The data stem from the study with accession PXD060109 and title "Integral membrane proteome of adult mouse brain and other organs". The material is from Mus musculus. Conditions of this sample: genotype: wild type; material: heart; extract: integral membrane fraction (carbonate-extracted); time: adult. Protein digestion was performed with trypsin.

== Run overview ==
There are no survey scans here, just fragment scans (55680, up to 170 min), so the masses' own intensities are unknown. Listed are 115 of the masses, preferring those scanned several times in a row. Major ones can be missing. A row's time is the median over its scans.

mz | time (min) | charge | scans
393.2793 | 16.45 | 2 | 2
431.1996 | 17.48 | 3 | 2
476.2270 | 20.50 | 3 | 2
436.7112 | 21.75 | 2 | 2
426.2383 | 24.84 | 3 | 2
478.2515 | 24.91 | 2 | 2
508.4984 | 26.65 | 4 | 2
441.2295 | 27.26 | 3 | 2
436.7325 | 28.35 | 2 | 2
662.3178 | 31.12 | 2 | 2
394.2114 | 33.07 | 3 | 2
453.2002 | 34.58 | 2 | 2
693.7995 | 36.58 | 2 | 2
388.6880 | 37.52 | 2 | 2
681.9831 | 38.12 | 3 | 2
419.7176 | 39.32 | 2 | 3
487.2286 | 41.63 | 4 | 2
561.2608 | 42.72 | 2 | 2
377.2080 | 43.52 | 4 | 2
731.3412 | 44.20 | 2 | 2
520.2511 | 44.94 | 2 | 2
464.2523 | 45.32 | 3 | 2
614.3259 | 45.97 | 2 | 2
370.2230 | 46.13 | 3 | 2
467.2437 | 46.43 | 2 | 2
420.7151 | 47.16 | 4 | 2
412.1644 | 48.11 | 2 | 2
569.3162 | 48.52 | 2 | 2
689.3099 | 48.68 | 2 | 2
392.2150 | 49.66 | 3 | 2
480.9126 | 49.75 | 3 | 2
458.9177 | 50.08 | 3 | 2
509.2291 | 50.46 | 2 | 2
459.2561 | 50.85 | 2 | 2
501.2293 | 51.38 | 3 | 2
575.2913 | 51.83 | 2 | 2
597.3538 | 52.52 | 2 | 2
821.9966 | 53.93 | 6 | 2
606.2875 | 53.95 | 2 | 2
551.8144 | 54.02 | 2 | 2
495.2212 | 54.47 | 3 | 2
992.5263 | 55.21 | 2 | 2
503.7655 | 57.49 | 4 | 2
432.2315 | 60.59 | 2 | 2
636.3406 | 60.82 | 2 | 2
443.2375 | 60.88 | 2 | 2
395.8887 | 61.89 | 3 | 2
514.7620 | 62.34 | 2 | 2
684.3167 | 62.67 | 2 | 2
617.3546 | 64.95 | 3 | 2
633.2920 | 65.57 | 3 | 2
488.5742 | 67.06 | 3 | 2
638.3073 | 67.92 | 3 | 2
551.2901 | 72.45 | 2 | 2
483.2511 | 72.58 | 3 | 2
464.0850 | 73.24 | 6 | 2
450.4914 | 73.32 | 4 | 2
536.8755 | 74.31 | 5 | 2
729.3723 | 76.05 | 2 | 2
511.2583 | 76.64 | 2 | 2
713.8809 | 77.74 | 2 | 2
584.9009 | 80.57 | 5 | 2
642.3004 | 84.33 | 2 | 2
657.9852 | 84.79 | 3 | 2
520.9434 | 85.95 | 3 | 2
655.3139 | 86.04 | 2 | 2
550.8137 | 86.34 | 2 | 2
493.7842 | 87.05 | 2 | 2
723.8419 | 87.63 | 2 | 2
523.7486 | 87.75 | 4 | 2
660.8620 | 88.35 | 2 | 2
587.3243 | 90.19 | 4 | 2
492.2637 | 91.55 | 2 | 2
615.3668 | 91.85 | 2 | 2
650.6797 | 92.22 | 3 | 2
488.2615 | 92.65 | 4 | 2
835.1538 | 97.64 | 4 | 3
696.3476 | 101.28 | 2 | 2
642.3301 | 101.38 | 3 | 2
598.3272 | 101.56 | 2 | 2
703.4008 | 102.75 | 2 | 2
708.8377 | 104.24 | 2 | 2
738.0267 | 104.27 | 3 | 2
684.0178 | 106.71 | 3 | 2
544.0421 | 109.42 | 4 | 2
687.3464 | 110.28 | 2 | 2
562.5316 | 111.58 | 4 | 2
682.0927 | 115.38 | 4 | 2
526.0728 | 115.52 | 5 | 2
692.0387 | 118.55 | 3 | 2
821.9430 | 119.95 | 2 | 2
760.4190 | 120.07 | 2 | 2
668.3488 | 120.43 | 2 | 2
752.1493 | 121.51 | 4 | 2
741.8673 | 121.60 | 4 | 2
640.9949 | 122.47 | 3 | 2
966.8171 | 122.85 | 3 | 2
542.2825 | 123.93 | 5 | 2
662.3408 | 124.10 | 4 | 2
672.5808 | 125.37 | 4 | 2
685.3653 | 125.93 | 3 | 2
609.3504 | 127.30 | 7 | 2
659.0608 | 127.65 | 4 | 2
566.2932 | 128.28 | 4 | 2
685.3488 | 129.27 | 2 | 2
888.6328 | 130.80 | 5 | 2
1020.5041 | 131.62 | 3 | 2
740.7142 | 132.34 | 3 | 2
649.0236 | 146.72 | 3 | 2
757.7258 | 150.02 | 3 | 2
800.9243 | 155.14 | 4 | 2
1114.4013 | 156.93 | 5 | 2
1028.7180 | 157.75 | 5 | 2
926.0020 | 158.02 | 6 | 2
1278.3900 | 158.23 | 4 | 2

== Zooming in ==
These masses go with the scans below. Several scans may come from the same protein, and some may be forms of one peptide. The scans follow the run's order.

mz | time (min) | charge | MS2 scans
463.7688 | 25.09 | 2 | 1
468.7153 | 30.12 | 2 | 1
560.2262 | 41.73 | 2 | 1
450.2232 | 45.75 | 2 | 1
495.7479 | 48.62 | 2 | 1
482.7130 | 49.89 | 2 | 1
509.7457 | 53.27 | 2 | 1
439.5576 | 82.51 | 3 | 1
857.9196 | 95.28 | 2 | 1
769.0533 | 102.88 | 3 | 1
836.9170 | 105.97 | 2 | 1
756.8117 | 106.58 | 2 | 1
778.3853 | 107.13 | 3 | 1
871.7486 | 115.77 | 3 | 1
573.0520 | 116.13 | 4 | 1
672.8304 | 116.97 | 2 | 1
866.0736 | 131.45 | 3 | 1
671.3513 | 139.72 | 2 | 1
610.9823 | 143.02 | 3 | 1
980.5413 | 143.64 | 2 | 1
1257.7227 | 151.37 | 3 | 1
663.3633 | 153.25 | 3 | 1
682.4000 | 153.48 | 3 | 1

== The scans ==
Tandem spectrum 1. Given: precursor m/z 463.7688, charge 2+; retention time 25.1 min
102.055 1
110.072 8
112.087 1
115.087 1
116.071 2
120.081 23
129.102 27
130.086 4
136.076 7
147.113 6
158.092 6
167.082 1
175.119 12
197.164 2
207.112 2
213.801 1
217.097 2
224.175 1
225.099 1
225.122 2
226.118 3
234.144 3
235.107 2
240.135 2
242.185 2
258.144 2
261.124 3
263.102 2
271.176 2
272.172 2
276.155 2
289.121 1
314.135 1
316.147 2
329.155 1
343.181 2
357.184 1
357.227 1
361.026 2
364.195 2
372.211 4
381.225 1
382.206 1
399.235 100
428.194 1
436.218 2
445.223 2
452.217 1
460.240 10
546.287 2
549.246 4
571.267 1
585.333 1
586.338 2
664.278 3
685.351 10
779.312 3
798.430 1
Possible peptides:
1. KLPQPESK	very likely, 90%
Fragment annotation:
ion	m/z
y1-H2O	129.10
y6	685.35
y4	460.24
y1	147.11
y1-NH3	130.09
y2	234.14
y6++	343.18
b2	242.19
imm. E	102.06
b2-H2O	224.18
y5-NH3	571.27
b7-NH3++	382.21
y7	798.43

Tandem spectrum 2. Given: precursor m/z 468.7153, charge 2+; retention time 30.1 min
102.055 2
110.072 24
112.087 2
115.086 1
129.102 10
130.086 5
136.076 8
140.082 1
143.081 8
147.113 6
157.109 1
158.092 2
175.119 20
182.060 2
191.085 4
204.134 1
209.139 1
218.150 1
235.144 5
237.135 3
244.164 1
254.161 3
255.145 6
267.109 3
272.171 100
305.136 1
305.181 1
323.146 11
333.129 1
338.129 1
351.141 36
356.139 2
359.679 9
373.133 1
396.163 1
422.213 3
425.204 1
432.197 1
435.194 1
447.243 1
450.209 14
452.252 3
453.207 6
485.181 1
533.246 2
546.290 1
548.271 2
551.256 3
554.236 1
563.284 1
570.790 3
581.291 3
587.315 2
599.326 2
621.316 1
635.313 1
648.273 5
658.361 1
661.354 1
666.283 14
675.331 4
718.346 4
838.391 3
Possible peptides:
1. SMHEFSAK	near certain, 99%
Fragment annotation:
ion	m/z
b6-H2O++	351.14
imm. H	110.07
y1-H2O	129.10
y6++	359.68
y1	147.11
y1-NH3	130.09
a2	191.09
y6	718.35
y5	581.29
y4	452.25
imm. E	102.06
b3	356.14
b4	485.18
y2	218.15
b3-H2O	338.13
y3	305.18
y7++	425.20
y5-H2O	563.28

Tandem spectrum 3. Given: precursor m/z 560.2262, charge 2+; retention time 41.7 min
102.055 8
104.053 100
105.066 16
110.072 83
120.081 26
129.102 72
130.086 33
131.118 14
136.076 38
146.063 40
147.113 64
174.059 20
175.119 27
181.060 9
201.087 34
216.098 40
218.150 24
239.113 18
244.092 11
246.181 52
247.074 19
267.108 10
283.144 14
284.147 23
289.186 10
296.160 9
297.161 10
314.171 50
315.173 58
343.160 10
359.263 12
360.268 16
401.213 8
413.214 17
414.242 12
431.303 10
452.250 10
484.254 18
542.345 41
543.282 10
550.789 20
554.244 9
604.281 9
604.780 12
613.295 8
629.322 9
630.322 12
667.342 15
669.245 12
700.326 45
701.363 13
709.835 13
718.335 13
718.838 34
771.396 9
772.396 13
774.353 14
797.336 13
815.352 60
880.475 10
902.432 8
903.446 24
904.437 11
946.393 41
Possible peptides:
1. [Acetyl]-MMDSEAHEK	near certain, 99%
Fragment annotation:
ion	m/z
imm. M	104.05
imm. H	110.07
y1-H2O	129.10
y1	147.11
y7	815.35
y6	700.33
y8	946.39
a1	146.06
y1-NH3	130.09
b1	174.06
y4	484.25
y3	413.21
y7-H2O	797.34
y5	613.30
imm. E	102.06

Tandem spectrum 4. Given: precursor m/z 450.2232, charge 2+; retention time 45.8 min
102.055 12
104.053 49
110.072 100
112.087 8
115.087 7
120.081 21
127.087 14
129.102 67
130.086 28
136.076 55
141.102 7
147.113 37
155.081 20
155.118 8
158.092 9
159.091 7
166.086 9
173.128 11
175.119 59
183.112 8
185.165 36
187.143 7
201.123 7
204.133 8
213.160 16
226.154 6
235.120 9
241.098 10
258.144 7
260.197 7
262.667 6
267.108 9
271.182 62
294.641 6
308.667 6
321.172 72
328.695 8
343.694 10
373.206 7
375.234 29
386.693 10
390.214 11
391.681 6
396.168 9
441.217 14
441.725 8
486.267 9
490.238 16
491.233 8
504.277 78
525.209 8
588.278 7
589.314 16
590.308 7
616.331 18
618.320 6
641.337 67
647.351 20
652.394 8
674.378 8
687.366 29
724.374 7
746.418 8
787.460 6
Possible peptides:
1. [Formyl]-VMHETVR	very likely, 85%
2. anything else	long shot, 15%
Fragment annotation:
ion	m/z
imm. H	110.07
y4	504.28
y5++	321.17
y5	641.34
y1	175.12
imm. M	104.05
y3	375.23
parent-H2O++	441.22
imm. E	102.06
int. TV-CO	173.13
b2-H2O	241.10
y6++	386.69
y1-NH3	158.09
y4-H2O	486.27
b3	396.17
int. HE	267.11
imm. R-NH3	112.09
int. TV-H2O	183.11
b4	525.21
int. TV	201.12

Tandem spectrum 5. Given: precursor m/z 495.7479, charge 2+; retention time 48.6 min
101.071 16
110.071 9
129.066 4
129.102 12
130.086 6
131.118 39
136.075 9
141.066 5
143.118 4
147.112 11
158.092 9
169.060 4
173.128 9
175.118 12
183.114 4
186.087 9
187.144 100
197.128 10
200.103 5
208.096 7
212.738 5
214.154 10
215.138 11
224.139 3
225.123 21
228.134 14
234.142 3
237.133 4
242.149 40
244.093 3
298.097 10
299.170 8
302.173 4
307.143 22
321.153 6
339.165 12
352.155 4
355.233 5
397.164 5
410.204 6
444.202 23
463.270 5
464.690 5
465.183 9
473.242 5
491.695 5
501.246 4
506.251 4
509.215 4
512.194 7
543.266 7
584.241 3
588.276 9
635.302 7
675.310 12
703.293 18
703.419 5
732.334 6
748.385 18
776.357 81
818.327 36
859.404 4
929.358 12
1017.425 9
Possible peptides:
1. TITSSYYR	near certain, 98%
Fragment annotation:
ion	m/z
a2	187.14
y6	776.36
y5	675.31
y1	175.12
b2	215.14
b2-H2O	197.13
y4	588.28
imm. Y	136.08
y1-NH3	158.09
b6-H2O	635.30
y2-NH3	321.15
y3	501.25

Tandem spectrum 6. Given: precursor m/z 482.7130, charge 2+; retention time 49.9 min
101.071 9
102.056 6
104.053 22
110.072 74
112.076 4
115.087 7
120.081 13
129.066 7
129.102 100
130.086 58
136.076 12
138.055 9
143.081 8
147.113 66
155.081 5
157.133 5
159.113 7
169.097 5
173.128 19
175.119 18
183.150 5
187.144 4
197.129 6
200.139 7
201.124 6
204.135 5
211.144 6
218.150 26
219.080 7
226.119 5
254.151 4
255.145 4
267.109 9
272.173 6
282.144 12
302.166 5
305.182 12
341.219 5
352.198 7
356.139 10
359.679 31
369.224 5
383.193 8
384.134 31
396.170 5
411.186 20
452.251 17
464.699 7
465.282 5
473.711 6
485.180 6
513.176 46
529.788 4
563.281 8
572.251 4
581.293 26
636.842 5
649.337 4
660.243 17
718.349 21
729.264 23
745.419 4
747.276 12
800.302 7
Against scan 2, the neutral mass is about 28.00 Da heavier. Recurring here: that scan's y1, y2, y3, y4, y5, y6 and y6++. Moved by the same mass: scan 2's b3 to 384.13, b4 to 513.18.
Possible peptides:
1. [Formyl]-SMHEFSAK	likely, 80%
2. S[Formyl]MHEFSAK	long shot, 10%
Fragment annotation, taking the likeliest candidate:
ion	m/z
y1-H2O	129.10
imm. H	110.07
y1	147.11
y1-NH3	130.09
b4	513.18
b3	384.13
y6++	359.68
y5	581.29
y2	218.15
b6-H2O	729.26
imm. M	104.05
y6	718.35
b5	660.24
y4	452.25
imm. F	120.08
y3	305.18
b6	747.28
y5-H2O++	282.14
a3	356.14
int. HE	267.11
y5-H2O	563.28
b7-H2O	800.30
y2-H2O	200.14
a2	219.08
a4	485.18
y2-NH3	201.12
imm. E	102.06
parent-H2O++	473.71

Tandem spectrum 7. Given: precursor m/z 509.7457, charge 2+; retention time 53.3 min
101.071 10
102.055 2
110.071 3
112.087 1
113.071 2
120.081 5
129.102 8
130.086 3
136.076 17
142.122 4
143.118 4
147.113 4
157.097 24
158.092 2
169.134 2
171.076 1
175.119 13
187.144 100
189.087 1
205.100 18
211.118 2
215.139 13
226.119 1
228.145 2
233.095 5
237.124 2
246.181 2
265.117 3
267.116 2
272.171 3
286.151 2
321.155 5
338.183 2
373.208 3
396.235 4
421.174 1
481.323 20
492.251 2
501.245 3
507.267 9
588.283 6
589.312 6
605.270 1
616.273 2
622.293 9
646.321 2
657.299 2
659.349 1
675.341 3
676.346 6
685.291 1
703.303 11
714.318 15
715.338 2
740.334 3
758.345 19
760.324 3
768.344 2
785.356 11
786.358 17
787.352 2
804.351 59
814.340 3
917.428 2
Possible peptides:
1. TITS[Formyl]SYYR	toss-up, 45%
2. TITSS[Formyl]YYR	toss-up, 45%
Fragment annotation, taking the likeliest candidate:
ion	m/z
a2	187.14
y6	804.35
imm. Y	136.08
y1	175.12
b2	215.14
y5	703.30
y2-NH3	321.16
y3	501.25
y1-NH3	158.09
y7	917.43
y2	338.18
y5-H2O	685.29
imm. R-NH3	112.09

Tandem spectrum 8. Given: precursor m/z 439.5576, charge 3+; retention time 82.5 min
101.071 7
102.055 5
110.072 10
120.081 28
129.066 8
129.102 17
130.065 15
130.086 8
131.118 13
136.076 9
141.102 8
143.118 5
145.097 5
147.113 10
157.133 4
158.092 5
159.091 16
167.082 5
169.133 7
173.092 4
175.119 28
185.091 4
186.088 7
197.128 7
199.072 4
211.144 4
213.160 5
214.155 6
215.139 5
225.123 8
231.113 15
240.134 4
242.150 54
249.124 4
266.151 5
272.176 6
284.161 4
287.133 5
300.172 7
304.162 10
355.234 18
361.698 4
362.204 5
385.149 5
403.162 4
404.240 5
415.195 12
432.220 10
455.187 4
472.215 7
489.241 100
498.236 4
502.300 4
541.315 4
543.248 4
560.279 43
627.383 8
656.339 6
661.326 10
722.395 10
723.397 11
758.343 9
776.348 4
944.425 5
Possible peptides:
1. LQIWDTAGQER	toss-up, 45%
2. LQLWDTAGQER	toss-up, 45%
3. IQLWDTAGQER	long shot, 5%
Fragment annotation, taking the likeliest candidate:
ion	m/z
y4	489.24
b2	242.15
y5	560.28
y1	175.12
b3	355.23
imm. W	159.09
y3-NH3	415.20
y3	432.22
y6	661.33
y2	304.16
y7-H2O	758.34
b2-NH3	225.12
int. AG	129.07
imm. Q	101.07
y4-NH3	472.22
int. GQ	186.09
int. IW	300.17
b5	656.34
int. IW-CO	272.18
a2	214.16
y8-H2O	944.43
imm. E	102.06
y1-NH3	158.09
int. TA-CO	145.10
y2-NH3	287.13
int. WDT-H2O	385.15
b4	541.32
y7	776.35
int. WDT	403.16
y5-NH3	543.25
int. TA	173.09

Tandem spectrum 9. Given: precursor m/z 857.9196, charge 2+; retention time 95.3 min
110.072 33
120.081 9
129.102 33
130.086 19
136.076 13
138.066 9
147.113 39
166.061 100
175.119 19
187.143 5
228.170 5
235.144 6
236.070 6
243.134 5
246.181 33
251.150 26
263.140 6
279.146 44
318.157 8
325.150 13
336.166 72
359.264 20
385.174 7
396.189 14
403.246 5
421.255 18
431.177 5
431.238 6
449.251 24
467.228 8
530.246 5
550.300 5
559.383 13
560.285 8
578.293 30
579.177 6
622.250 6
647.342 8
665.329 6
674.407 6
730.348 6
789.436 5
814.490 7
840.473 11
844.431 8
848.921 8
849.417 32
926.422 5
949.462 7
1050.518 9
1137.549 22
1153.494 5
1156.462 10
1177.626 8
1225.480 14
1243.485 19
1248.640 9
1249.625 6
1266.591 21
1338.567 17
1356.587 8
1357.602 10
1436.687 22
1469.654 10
Possible peptides:
1. [Formyl]-HLGLESTC[Carbamidomethyl]DDSIIVK	likely, 80%
2. anything else	long shot, 20%
Fragment annotation:
ion	m/z
b1	166.06
b3	336.17
b2	279.15
y1	147.11
y1-H2O	129.10
y2	246.18
imm. H	110.07
parent-NH3++	849.42
b5	578.29
a2	251.15
b4	449.25
y10	1137.55
y13	1436.69
y11	1266.59
y3	359.26
y1-NH3	130.09
b11	1243.49
a4	421.26
b12-H2O	1338.57
b11-H2O	1225.48
y5	559.38
b10	1156.46
b13	1469.65
b12 isotope	1357.60
a1	138.07
y9	1050.52
parent-H2O++	848.92
b12	1356.59
b3-H2O	318.16
b5-H2O	560.29
y8	949.46
b6	665.33
y6	674.41
b11++	622.25
b4-H2O	431.24
a5	550.30
y7	789.44
int. DDSI	431.18
y2-H2O	228.17
int. LE	243.13

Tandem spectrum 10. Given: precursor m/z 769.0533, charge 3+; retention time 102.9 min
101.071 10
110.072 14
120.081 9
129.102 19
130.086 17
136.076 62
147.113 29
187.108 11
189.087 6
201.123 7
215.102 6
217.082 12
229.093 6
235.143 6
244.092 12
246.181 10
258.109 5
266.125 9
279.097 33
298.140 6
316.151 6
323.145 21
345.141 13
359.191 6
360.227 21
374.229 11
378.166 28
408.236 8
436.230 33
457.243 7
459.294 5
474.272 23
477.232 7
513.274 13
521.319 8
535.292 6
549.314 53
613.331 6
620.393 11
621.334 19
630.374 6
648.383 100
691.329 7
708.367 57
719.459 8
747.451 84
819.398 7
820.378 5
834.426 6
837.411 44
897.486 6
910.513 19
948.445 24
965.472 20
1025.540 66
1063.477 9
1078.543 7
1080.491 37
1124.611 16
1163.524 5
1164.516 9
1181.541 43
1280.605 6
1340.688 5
Possible peptides:
1. GAHGIIVVYDVTDQESFNNVK	near certain, 99%
Fragment annotation:
ion	m/z
b7	648.38
b8	747.45
b10	1025.54
imm. Y	136.08
y6	708.37
b6	549.31
y7	837.41
y10	1181.54
y9	1080.49
b5	436.23
int. YD	279.10
y1	147.11
int. VYD	378.17
y8-NH3	948.45
b4	323.15
y3	360.23
y8	965.47
y1-H2O	129.10
y5	621.33
b9	910.51
y1-NH3	130.09
b11	1124.61
imm. H	110.07
b10++	513.27
int. TDQ	345.14
int. DQ	244.09
int. TD	217.08
b8++	374.23
int. DV-CO	187.11
a2	101.07
y2	246.18
imm. F	120.08
y9-NH3	1063.48
b3	266.13
y10-NH3	1164.52
a8	719.46
a5	408.24
a6	521.32
int. VVYD	477.23
y4-NH3	457.24
y7-H2O	819.40
int. VT	201.12
b12++	613.33
int. DV	215.10
b7-H2O	630.37
int. NN	229.09
int. DVT	316.15
int. TD-CO	189.09
y11	1280.61
int. DVT-H2O	298.14
int. QE	258.11
y7-NH3	820.38
b13	1340.69
y10-H2O	1163.52

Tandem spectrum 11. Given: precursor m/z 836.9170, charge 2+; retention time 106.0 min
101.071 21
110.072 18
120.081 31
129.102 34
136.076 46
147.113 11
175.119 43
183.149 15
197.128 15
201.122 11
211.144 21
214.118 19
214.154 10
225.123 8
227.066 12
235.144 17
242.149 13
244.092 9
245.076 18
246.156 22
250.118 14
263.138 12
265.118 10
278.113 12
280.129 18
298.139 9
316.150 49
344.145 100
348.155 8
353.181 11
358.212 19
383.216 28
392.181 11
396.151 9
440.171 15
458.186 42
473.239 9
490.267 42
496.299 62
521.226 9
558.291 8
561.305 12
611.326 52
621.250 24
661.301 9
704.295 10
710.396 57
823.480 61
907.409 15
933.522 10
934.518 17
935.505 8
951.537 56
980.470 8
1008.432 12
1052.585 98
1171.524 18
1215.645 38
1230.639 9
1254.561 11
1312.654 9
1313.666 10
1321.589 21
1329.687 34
Possible peptides:
1. [Formyl]-TDVNYTQLVDLHAR	very likely, 85%
2. anything else	long shot, 15%
Fragment annotation:
ion	m/z
b3	344.15
y9	1052.59
y4	496.30
y7	823.48
y6	710.40
y8	951.54
y5	611.33
a3	316.15
imm. Y	136.08
y1	175.12
b4	458.19
y10	1215.65
y11	1329.69
y3	383.22
b5	621.25
y2	246.16
imm. Q	101.07
int. VN	214.12
imm. H	110.07
b2	245.08
y8-NH3	934.52
int. NY-CO	250.12
int. QL	242.15
int. NY	278.11
b2-H2O	227.07
int. QL-CO	214.15
b6-H2O	704.30
y8-H2O	933.52
int. YT	265.12
y11-NH3 isotope	1313.67
y11-NH3	1312.65

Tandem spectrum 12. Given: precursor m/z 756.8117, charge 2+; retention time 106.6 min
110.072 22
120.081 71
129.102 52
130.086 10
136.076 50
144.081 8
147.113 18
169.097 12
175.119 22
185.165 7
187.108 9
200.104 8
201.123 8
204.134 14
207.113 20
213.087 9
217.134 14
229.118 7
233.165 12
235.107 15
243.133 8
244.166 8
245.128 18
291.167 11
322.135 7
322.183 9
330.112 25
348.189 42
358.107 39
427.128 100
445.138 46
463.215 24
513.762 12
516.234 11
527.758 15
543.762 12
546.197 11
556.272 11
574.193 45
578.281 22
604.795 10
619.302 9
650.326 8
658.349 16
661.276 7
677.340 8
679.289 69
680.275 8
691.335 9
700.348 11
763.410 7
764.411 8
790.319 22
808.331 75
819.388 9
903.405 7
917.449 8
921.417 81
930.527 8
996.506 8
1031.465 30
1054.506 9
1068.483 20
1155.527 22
Possible peptides:
1. C[Pyro-carbamidomethyl]DVSFLESEDGSGK	likely, 70%
2. anything else	long shot, 30%
Fragment annotation:
ion	m/z
b4-H2O	427.13
y9	921.42
y8	808.33
imm. F	120.08
y7	679.29
y1-H2O	129.10
b4	445.14
b5-H2O	574.19
y4	348.19
b3	358.11
a3	330.11
y5	463.22
y8-H2O	790.32
y10	1068.48
int. SF-CO	207.11
y1	147.11
int. SF	235.11
y2	204.13
y3	291.17
y1-NH3	130.09
y2-NH3	187.11
int. LE	243.13
y7-H2O	661.28
y9-H2O	903.41

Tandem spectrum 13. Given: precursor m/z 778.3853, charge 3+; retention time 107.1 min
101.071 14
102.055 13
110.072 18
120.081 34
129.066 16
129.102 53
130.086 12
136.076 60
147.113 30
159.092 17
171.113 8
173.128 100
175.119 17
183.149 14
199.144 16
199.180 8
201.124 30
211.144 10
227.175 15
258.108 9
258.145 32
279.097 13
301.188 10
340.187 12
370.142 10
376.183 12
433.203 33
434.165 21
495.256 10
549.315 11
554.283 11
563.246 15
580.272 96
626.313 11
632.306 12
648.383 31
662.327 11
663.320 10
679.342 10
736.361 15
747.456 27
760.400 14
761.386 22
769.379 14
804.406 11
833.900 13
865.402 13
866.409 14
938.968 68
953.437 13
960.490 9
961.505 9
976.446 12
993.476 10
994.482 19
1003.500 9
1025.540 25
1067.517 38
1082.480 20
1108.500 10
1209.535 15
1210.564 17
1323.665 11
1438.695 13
Compared with scan 10, this peptide measures about 28.00 Da heavier. Recurring here: scan 10's b6, b7, b8, b10 and y1. Moved by the same mass: scan 10's y6 to 736.36, y7 to 865.40, y9 to 1108.50, y10 to 1209.54.
Possible peptides:
1. GAHGIIVVYDVTDQES[Formyl]FNNVK	likely, 70%
2. anything else	long shot, 30%
Fragment annotation:
ion	m/z
imm. Y	136.08
y1-H2O	129.10
imm. F	120.08
y7++	433.20
b7	648.38
y1	147.11
b8	747.46
b10	1025.54
imm. H	110.07
b2	129.07
y6	736.36
y10	1209.54
a2	101.07
y7 isotope	866.41
y7	865.40
imm. E	102.06
y8-NH3	976.45
y1-NH3	130.09
b6	549.32
y9	1108.50

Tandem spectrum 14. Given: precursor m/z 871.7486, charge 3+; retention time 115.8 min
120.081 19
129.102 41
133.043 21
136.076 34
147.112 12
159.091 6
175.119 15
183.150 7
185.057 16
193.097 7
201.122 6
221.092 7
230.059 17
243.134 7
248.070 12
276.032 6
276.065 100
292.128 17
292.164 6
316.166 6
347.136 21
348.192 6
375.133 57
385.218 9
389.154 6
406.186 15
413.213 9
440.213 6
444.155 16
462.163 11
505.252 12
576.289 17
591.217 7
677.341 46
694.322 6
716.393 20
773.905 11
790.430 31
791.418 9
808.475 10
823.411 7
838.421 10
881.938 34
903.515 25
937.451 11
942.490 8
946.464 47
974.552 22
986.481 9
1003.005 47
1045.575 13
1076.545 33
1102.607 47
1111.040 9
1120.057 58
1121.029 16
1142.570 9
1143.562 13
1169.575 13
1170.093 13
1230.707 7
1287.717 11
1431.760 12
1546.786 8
Possible peptides:
1. C[Carbamidomethyl]DVSFLESEDGSGKGAALITAVAC[Carbamidomethyl]R	near certain, 99%
Fragment annotation:
ion	m/z
b2	276.07
y22++	1120.06
b3	375.13
y11	1102.61
y20++	1003.01
y19++	946.46
y6	677.34
y18++	881.94
y21++	1076.55
y7	790.43
y8	903.52
y9	974.55
a3	347.14
a1	133.04
y15++	716.39
imm. F	120.08
y5	576.29
b4-H2O	444.16
y3	406.19
y1	175.12
y23++	1169.58
y10	1045.58
a2	248.07
y15	1431.76
y4	505.25
y19-H2O++	937.45
y13	1287.72
b4	462.16
y16++	773.91
y17++	838.42
y22-H2O++	1111.04
y16	1546.79
int. LE	243.13
b5-H2O	591.22
y12	1230.71
y3-NH3	389.15
int. SFL	348.19

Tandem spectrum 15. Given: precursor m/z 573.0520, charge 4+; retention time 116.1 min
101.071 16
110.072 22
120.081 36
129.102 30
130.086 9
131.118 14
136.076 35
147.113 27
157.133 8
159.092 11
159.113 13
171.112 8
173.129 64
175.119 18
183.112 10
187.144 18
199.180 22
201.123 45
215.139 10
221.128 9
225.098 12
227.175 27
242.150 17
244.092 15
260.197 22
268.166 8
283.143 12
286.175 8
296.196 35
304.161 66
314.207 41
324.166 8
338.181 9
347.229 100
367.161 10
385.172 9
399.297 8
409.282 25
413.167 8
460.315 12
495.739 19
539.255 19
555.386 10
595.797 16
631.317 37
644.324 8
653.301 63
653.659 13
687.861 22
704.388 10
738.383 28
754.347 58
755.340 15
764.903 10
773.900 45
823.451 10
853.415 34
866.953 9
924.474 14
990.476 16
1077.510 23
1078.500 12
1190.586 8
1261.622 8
Possible peptides:
1. LSLQDSVATLALSHVTPHDER	near certain, 99%
Fragment annotation:
ion	m/z
y2	304.16
a2	173.13
y5	653.30
y6	754.35
y14++	773.90
b2	201.12
b3	314.21
y11++	631.32
b3-H2O	296.20
y7	853.42
y13++	738.38
y9	1077.51
y12++	687.86
imm. H	110.07
y8++	495.74
y9++	539.26
int. TL-CO	187.14
y1	175.12
int. LQ	242.15
imm. Q	101.07
y10++	595.80
y8	990.48
int. QD	244.09
y17++	924.47
int. SH	225.10
int. TL	215.14
y14-H2O++	764.90
b2-H2O	183.11
y16++	866.95
int. LSH	338.18
b6	644.32
y10	1190.59
y11	1261.62
int. ATL-H2O	268.17
int. ATL	286.18
int. VA	171.11
int. SHV	324.17

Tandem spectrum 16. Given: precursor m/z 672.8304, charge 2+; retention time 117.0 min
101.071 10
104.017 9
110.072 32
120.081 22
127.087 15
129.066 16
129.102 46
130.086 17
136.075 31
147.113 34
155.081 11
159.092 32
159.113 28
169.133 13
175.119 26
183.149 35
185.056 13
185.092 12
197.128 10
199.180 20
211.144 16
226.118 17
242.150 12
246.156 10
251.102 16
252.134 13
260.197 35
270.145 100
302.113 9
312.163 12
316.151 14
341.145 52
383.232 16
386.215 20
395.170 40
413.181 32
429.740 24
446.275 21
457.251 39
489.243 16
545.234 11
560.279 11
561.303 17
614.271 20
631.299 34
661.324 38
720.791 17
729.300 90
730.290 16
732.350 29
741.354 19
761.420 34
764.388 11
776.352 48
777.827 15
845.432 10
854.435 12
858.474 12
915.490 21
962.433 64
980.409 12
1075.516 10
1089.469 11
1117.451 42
Possible peptides:
1. [Formyl]-LQIWDTAGQER	toss-up, 60%
2. [Formyl]-LQLWDTAGQER	long shot, 25%
3. anything else	long shot, 15%
Fragment annotation, taking the likeliest candidate:
ion	m/z
b2	270.15
y8	962.43
y7	776.35
y6	661.32
imm. W	159.09
y1	175.12
b3	383.23
y4	489.24
b2-H2O	252.13
a2	242.15
y5	560.28
imm. Q	101.07
y9	1075.52

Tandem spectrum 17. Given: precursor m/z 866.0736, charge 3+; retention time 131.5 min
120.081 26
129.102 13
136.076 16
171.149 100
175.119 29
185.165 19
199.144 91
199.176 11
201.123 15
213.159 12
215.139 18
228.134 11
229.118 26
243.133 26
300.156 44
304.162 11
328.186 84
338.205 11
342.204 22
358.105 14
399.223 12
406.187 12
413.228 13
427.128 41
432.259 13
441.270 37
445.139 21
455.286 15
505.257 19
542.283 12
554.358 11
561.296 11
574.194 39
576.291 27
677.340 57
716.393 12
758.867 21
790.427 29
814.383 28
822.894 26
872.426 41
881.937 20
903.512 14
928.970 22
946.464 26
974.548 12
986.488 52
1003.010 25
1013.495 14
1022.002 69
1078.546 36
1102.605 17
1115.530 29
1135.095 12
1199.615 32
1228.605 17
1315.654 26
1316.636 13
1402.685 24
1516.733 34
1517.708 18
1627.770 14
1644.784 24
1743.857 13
Against scan 14, this peptide measures about 17.03 Da lighter. The peaks in common include that scan's y7, y8, y9, y11, y15++, y18++, y19++ and y20++. Moved by the same mass: scan 14's b3 to 358.11, b4 to 445.14.
Possible peptides:
1. C[Pyro-carbamidomethyl]DVSFLESEDGSGKGAALITAVAC[Carbamidomethyl]R	likely, 70%
2. anything else	long shot, 30%
Fragment annotation:
ion	m/z
y6	677.34
b4-H2O	427.13
b5-H2O	574.19
y1	175.12
y7	790.43
y5	576.29
imm. F	120.08
y19++	946.46
y20++	1003.01
b4	445.14
y18++	881.94
y4	505.26
y11	1102.61
b3	358.11
y8	903.51
y9	974.55
y3	406.19
y15++	716.39

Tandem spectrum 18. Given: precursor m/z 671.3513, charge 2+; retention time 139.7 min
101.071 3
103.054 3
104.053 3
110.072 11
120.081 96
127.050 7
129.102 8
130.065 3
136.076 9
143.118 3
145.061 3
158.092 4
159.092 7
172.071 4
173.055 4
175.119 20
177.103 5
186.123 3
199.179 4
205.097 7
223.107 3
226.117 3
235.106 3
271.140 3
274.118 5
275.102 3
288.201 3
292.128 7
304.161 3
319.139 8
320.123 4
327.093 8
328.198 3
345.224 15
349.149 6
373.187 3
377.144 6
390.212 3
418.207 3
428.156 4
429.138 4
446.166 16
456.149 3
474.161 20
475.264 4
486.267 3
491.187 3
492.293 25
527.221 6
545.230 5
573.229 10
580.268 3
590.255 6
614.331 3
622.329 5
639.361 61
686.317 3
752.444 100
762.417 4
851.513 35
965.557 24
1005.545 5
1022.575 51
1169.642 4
Possible peptides:
1. N[Deamidated]GFGNVLFFGLR	very likely, 95%
Fragment annotation:
ion	m/z
y6	752.44
imm. F	120.08
y5	639.36
y9	1022.58
y7	851.51
y4	492.29
y8	965.56
b5-NH3	474.16
y1	175.12
y3	345.22
b6-NH3	573.23
int. FGN	319.14
int. GF	205.10
a3	292.13
b6	590.26
a4	349.15
b4	377.14
int. GF-CO	177.10
y5-NH3	622.33
y9-NH3	1005.55
b3	320.12
int. GN	172.07
y1-NH3	158.09
b2	173.06
y10	1169.64
y4-NH3	475.26
y2	288.20
y3-NH3	328.20
int. GNV	271.14
b7-NH3	686.32
a2	145.06
int. FGNV	418.21
b5	491.19

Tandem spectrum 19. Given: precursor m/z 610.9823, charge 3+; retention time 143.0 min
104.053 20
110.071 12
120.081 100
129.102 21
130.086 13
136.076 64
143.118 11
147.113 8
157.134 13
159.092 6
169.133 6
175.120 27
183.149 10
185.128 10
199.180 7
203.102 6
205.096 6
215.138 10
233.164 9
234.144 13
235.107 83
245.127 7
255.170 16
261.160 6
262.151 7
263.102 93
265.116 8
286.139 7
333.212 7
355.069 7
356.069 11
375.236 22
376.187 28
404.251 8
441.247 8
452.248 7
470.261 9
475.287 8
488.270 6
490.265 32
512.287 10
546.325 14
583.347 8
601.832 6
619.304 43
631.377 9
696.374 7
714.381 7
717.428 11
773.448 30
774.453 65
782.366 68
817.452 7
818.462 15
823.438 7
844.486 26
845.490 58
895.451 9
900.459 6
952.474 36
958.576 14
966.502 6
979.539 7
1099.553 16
Possible peptides:
1. TTTLALMFGLYEDLSR	near certain, 99%
Fragment annotation:
ion	m/z
imm. F	120.08
y6	782.37
imm. Y	136.08
y5	619.30
y8	952.47
y4	490.27
y1	175.12
y3	375.24
imm. M	104.05
y9	1099.55
y7	895.45
b5-H2O	470.26
b6-H2O	583.35
b7-H2O	714.38
y2	262.15
y2-NH3	245.13
b3-H2O	286.14
b5	488.27
b2	203.10
Likely interfering peptide: DFLAGGIAAAVSK (2+, m/z 610.34): y1 147.11, y2 234.14, b2 263.10, y3 333.21, b3 376.19, y4 404.25, y5 475.29, y6 546.33, y9 773.45, y10 844.49

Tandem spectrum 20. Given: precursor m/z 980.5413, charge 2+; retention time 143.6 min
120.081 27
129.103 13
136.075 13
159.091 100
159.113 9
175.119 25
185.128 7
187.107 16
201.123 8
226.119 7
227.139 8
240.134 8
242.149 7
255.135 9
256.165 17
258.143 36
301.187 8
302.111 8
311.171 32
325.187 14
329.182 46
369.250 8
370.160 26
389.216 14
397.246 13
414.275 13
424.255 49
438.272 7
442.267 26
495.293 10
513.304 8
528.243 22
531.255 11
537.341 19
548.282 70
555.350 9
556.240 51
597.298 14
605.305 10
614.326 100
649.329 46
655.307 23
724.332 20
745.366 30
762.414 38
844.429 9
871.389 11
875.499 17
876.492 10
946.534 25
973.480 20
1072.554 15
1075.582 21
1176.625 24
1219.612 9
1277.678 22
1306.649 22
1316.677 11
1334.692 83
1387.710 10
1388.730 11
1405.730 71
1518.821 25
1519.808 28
Possible peptides:
1. SVAALLAGTTEAILTPFER	near certain, 99%
Fragment annotation:
ion	m/z
y12	1334.69
y13	1405.73
y4	548.28
b5-H2O	424.26
y5	649.33
b4	329.18
y6	762.41
b3	258.14
b4-H2O	311.17
imm. F	120.08
b5	442.27
y1	175.12
y8	946.53
y14	1518.82
y10	1176.63
y11	1277.68
y9	1075.58
b6-H2O	537.34
y7	875.50
int. AAL	256.17
b2	187.11
y12-H2O	1316.68
y4-NH3	531.26
y13-H2O	1387.71
b6	555.35
a2	159.11
int. AALL	369.25
b3-H2O	240.13
a4	301.19
int. AL	185.13
int. VAA	242.15

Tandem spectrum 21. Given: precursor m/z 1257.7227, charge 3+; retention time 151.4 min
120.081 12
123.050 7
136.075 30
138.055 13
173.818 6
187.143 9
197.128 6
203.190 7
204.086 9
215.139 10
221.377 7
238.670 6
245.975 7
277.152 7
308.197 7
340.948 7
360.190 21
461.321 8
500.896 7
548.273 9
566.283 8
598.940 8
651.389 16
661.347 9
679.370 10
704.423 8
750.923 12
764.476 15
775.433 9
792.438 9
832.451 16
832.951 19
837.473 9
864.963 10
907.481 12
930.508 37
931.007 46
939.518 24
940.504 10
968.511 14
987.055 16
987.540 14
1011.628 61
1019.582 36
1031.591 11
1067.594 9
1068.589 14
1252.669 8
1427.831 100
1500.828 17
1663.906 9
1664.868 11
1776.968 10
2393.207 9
Possible peptides: unknown

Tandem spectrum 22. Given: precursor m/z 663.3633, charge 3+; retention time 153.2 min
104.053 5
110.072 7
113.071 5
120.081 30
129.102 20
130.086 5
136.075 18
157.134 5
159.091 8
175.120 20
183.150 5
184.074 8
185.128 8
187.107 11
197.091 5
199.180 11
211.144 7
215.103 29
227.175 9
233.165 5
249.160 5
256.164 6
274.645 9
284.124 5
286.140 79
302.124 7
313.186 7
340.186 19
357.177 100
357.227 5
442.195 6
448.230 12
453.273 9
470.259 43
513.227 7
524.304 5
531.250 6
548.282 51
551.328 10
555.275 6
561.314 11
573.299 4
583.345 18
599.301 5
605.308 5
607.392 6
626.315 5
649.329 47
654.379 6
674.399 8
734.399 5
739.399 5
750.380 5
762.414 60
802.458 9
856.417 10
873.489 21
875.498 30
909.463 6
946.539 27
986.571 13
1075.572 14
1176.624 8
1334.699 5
Compared with scan 20, the neutral mass is about 28.00 Da heavier. Recurring here: that scan's y4, y5, y6, y7, y8, y9, y10 and y12. Moved by the same mass: scan 20's b2 to 215.10, b3 to 286.14, b4 to 357.18, b5 to 470.26, b6 to 583.35.
Possible peptides:
1. [Formyl]-SVAALLAGTTEAILTPFER	very likely, 85%
2. anything else	long shot, 15%
Fragment annotation:
ion	m/z
b4	357.18
b3	286.14
y6	762.41
y4	548.28
y5	649.33
b5	470.26
imm. F	120.08
y7	875.50
b2	215.10
y8	946.54
y1	175.12
b6	583.35
y9	1075.57
a2	187.11
int. LL-CO	199.18
int. LL	227.18
y4++	274.65
int. AL	185.13
y10	1176.62
int. AAL	256.16
b7	654.38
b2-H2O	197.09
int. AL-CO	157.13
y12	1334.70

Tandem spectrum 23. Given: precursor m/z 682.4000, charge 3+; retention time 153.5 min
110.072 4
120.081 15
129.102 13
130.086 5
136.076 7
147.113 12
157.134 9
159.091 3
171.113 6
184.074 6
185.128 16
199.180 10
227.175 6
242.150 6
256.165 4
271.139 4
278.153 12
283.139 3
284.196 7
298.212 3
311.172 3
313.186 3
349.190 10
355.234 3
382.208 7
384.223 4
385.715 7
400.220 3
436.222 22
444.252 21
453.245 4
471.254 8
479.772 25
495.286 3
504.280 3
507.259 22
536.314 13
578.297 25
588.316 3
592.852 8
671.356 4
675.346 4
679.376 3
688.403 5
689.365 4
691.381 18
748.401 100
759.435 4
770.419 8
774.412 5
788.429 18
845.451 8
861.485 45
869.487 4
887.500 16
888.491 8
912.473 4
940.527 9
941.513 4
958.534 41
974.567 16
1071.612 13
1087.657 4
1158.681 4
Possible peptides:
1. IAAQGFTVVAILLGLAASAMK	near certain, 99%
Fragment annotation:
ion	m/z
y8	748.40
y9	861.49
b10	958.53
y6	578.30
y5	507.26
y4	436.22
y7	691.38
b8	788.43
b2	185.13
y10	974.57
b9	887.50
imm. F	120.08
b11	1071.61
y1-H2O	129.10
y2	278.15
y1	147.11
int. IL-CO	199.18
y3	349.19
b10-H2O	940.53
a2	157.13
b8-H2O	770.42
int. VAI	284.20
int. VA	171.11
int. GLA	242.15
int. IL	227.18
y1-NH3	130.09
b7-H2O	671.36
b3	256.17
b9-H2O	869.49
y12	1158.68
b7	689.37
int. AAQ	271.14
y11	1087.66
b10-NH3	941.51
b4	384.22
b6	588.32
int. GLAA	313.19
int. AIL	298.21
int. LGLA	355.23

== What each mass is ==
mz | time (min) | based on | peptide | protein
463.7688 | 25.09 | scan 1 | KLPQPESK | Mcam
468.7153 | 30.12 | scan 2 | SMHEFSAK | Gpx4
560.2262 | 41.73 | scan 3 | [Acetyl]-MMDSEAHEK | Slc25a51
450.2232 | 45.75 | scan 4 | [Formyl]-VMHETVR | Hk2
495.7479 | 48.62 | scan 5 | TITSSYYR | Rab1a (or a close relative)
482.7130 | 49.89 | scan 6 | [Formyl]-SMHEFSAK (site uncertain) | Gpx4
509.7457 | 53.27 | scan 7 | TITS[Formyl]SYYR (site uncertain) | Rab1a (or a close relative)
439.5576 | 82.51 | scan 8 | LQIWDTAGQER (I or L uncertain) | Rab1a (or a close relative)
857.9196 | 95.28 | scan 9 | [Formyl]-HLGLESTC[Carbamidomethyl]DDSIIVK (uncertain) | Hk2, if the peptide is right
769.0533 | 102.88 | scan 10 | GAHGIIVVYDVTDQESFNNVK | Rab1a
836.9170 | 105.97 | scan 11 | [Formyl]-TDVNYTQLVDLHAR | Gpx4
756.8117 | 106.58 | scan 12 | C[Pyro-carbamidomethyl]DVSFLESEDGSGK (uncertain) | Hk2, if the peptide is right
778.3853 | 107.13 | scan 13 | GAHGIIVVYDVTDQES[Formyl]FNNVK (uncertain) | Rab1a, if the peptide is right
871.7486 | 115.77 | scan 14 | C[Carbamidomethyl]DVSFLESEDGSGKGAALITAVAC[Carbamidomethyl]R | Hk2
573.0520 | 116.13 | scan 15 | LSLQDSVATLALSHVTPHDER | Mcam
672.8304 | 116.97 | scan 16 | [Formyl]-LQIWDTAGQER (I or L uncertain) | Rab1a (or a close relative)
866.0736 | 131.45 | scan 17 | C[Pyro-carbamidomethyl]DVSFLESEDGSGKGAALITAVAC[Carbamidomethyl]R (uncertain) | Hk2, if the peptide is right
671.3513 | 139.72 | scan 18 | N[Deamidated]GFGNVLFFGLR | Slc25a51
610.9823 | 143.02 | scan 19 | TTTLALMFGLYEDLSR | Slc25a51
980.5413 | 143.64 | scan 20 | SVAALLAGTTEAILTPFER | Slc25a51
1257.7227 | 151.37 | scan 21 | unknown | -
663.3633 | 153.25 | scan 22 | [Formyl]-SVAALLAGTTEAILTPFER | Slc25a51
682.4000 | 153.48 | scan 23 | IAAQGFTVVAILLGLAASAMK | Higd2a

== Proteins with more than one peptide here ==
- Scans 1 and 15: 2 peptides of Cell surface glycoprotein MUC18 (Mcam, Q8R2Y2). These scans cover residues 94-114 and 553-560 of its 648 residues.
- Scans 2, 6 and 11: 2 peptides of Phospholipid hydroperoxide glutathione peroxidase GPX4 (Gpx4, O70325). These scans cover residues 40-47 and 76-89 of its 197 residues.
- Scans 3, 18, 19, 20 and 22: 4 peptides of Mitochondrial nicotinamide adenine dinucleotide transporter SLC25A51 (Slc25a51, Q5HZI9). These scans cover residues 1-9, 92-107, 123-141 and 184-195 of its 298 residues.
- Scans 4 and 14: 2 peptides of Hexokinase-2 (Hk2, O08528). These scans cover residues 874-880 and 886-910 of its 917 residues. Scans 9, 12 and 17 may belong here too.
- Scans 5, 7, 8, 10 and 16: 3 peptides of Ras-related protein Rab-1A (Rab1a, P62821). These scans cover residues 62-72 and 75-103 of its 205 residues. 2 of the peptides could also come from a close relative. Scan 13 may belong here too.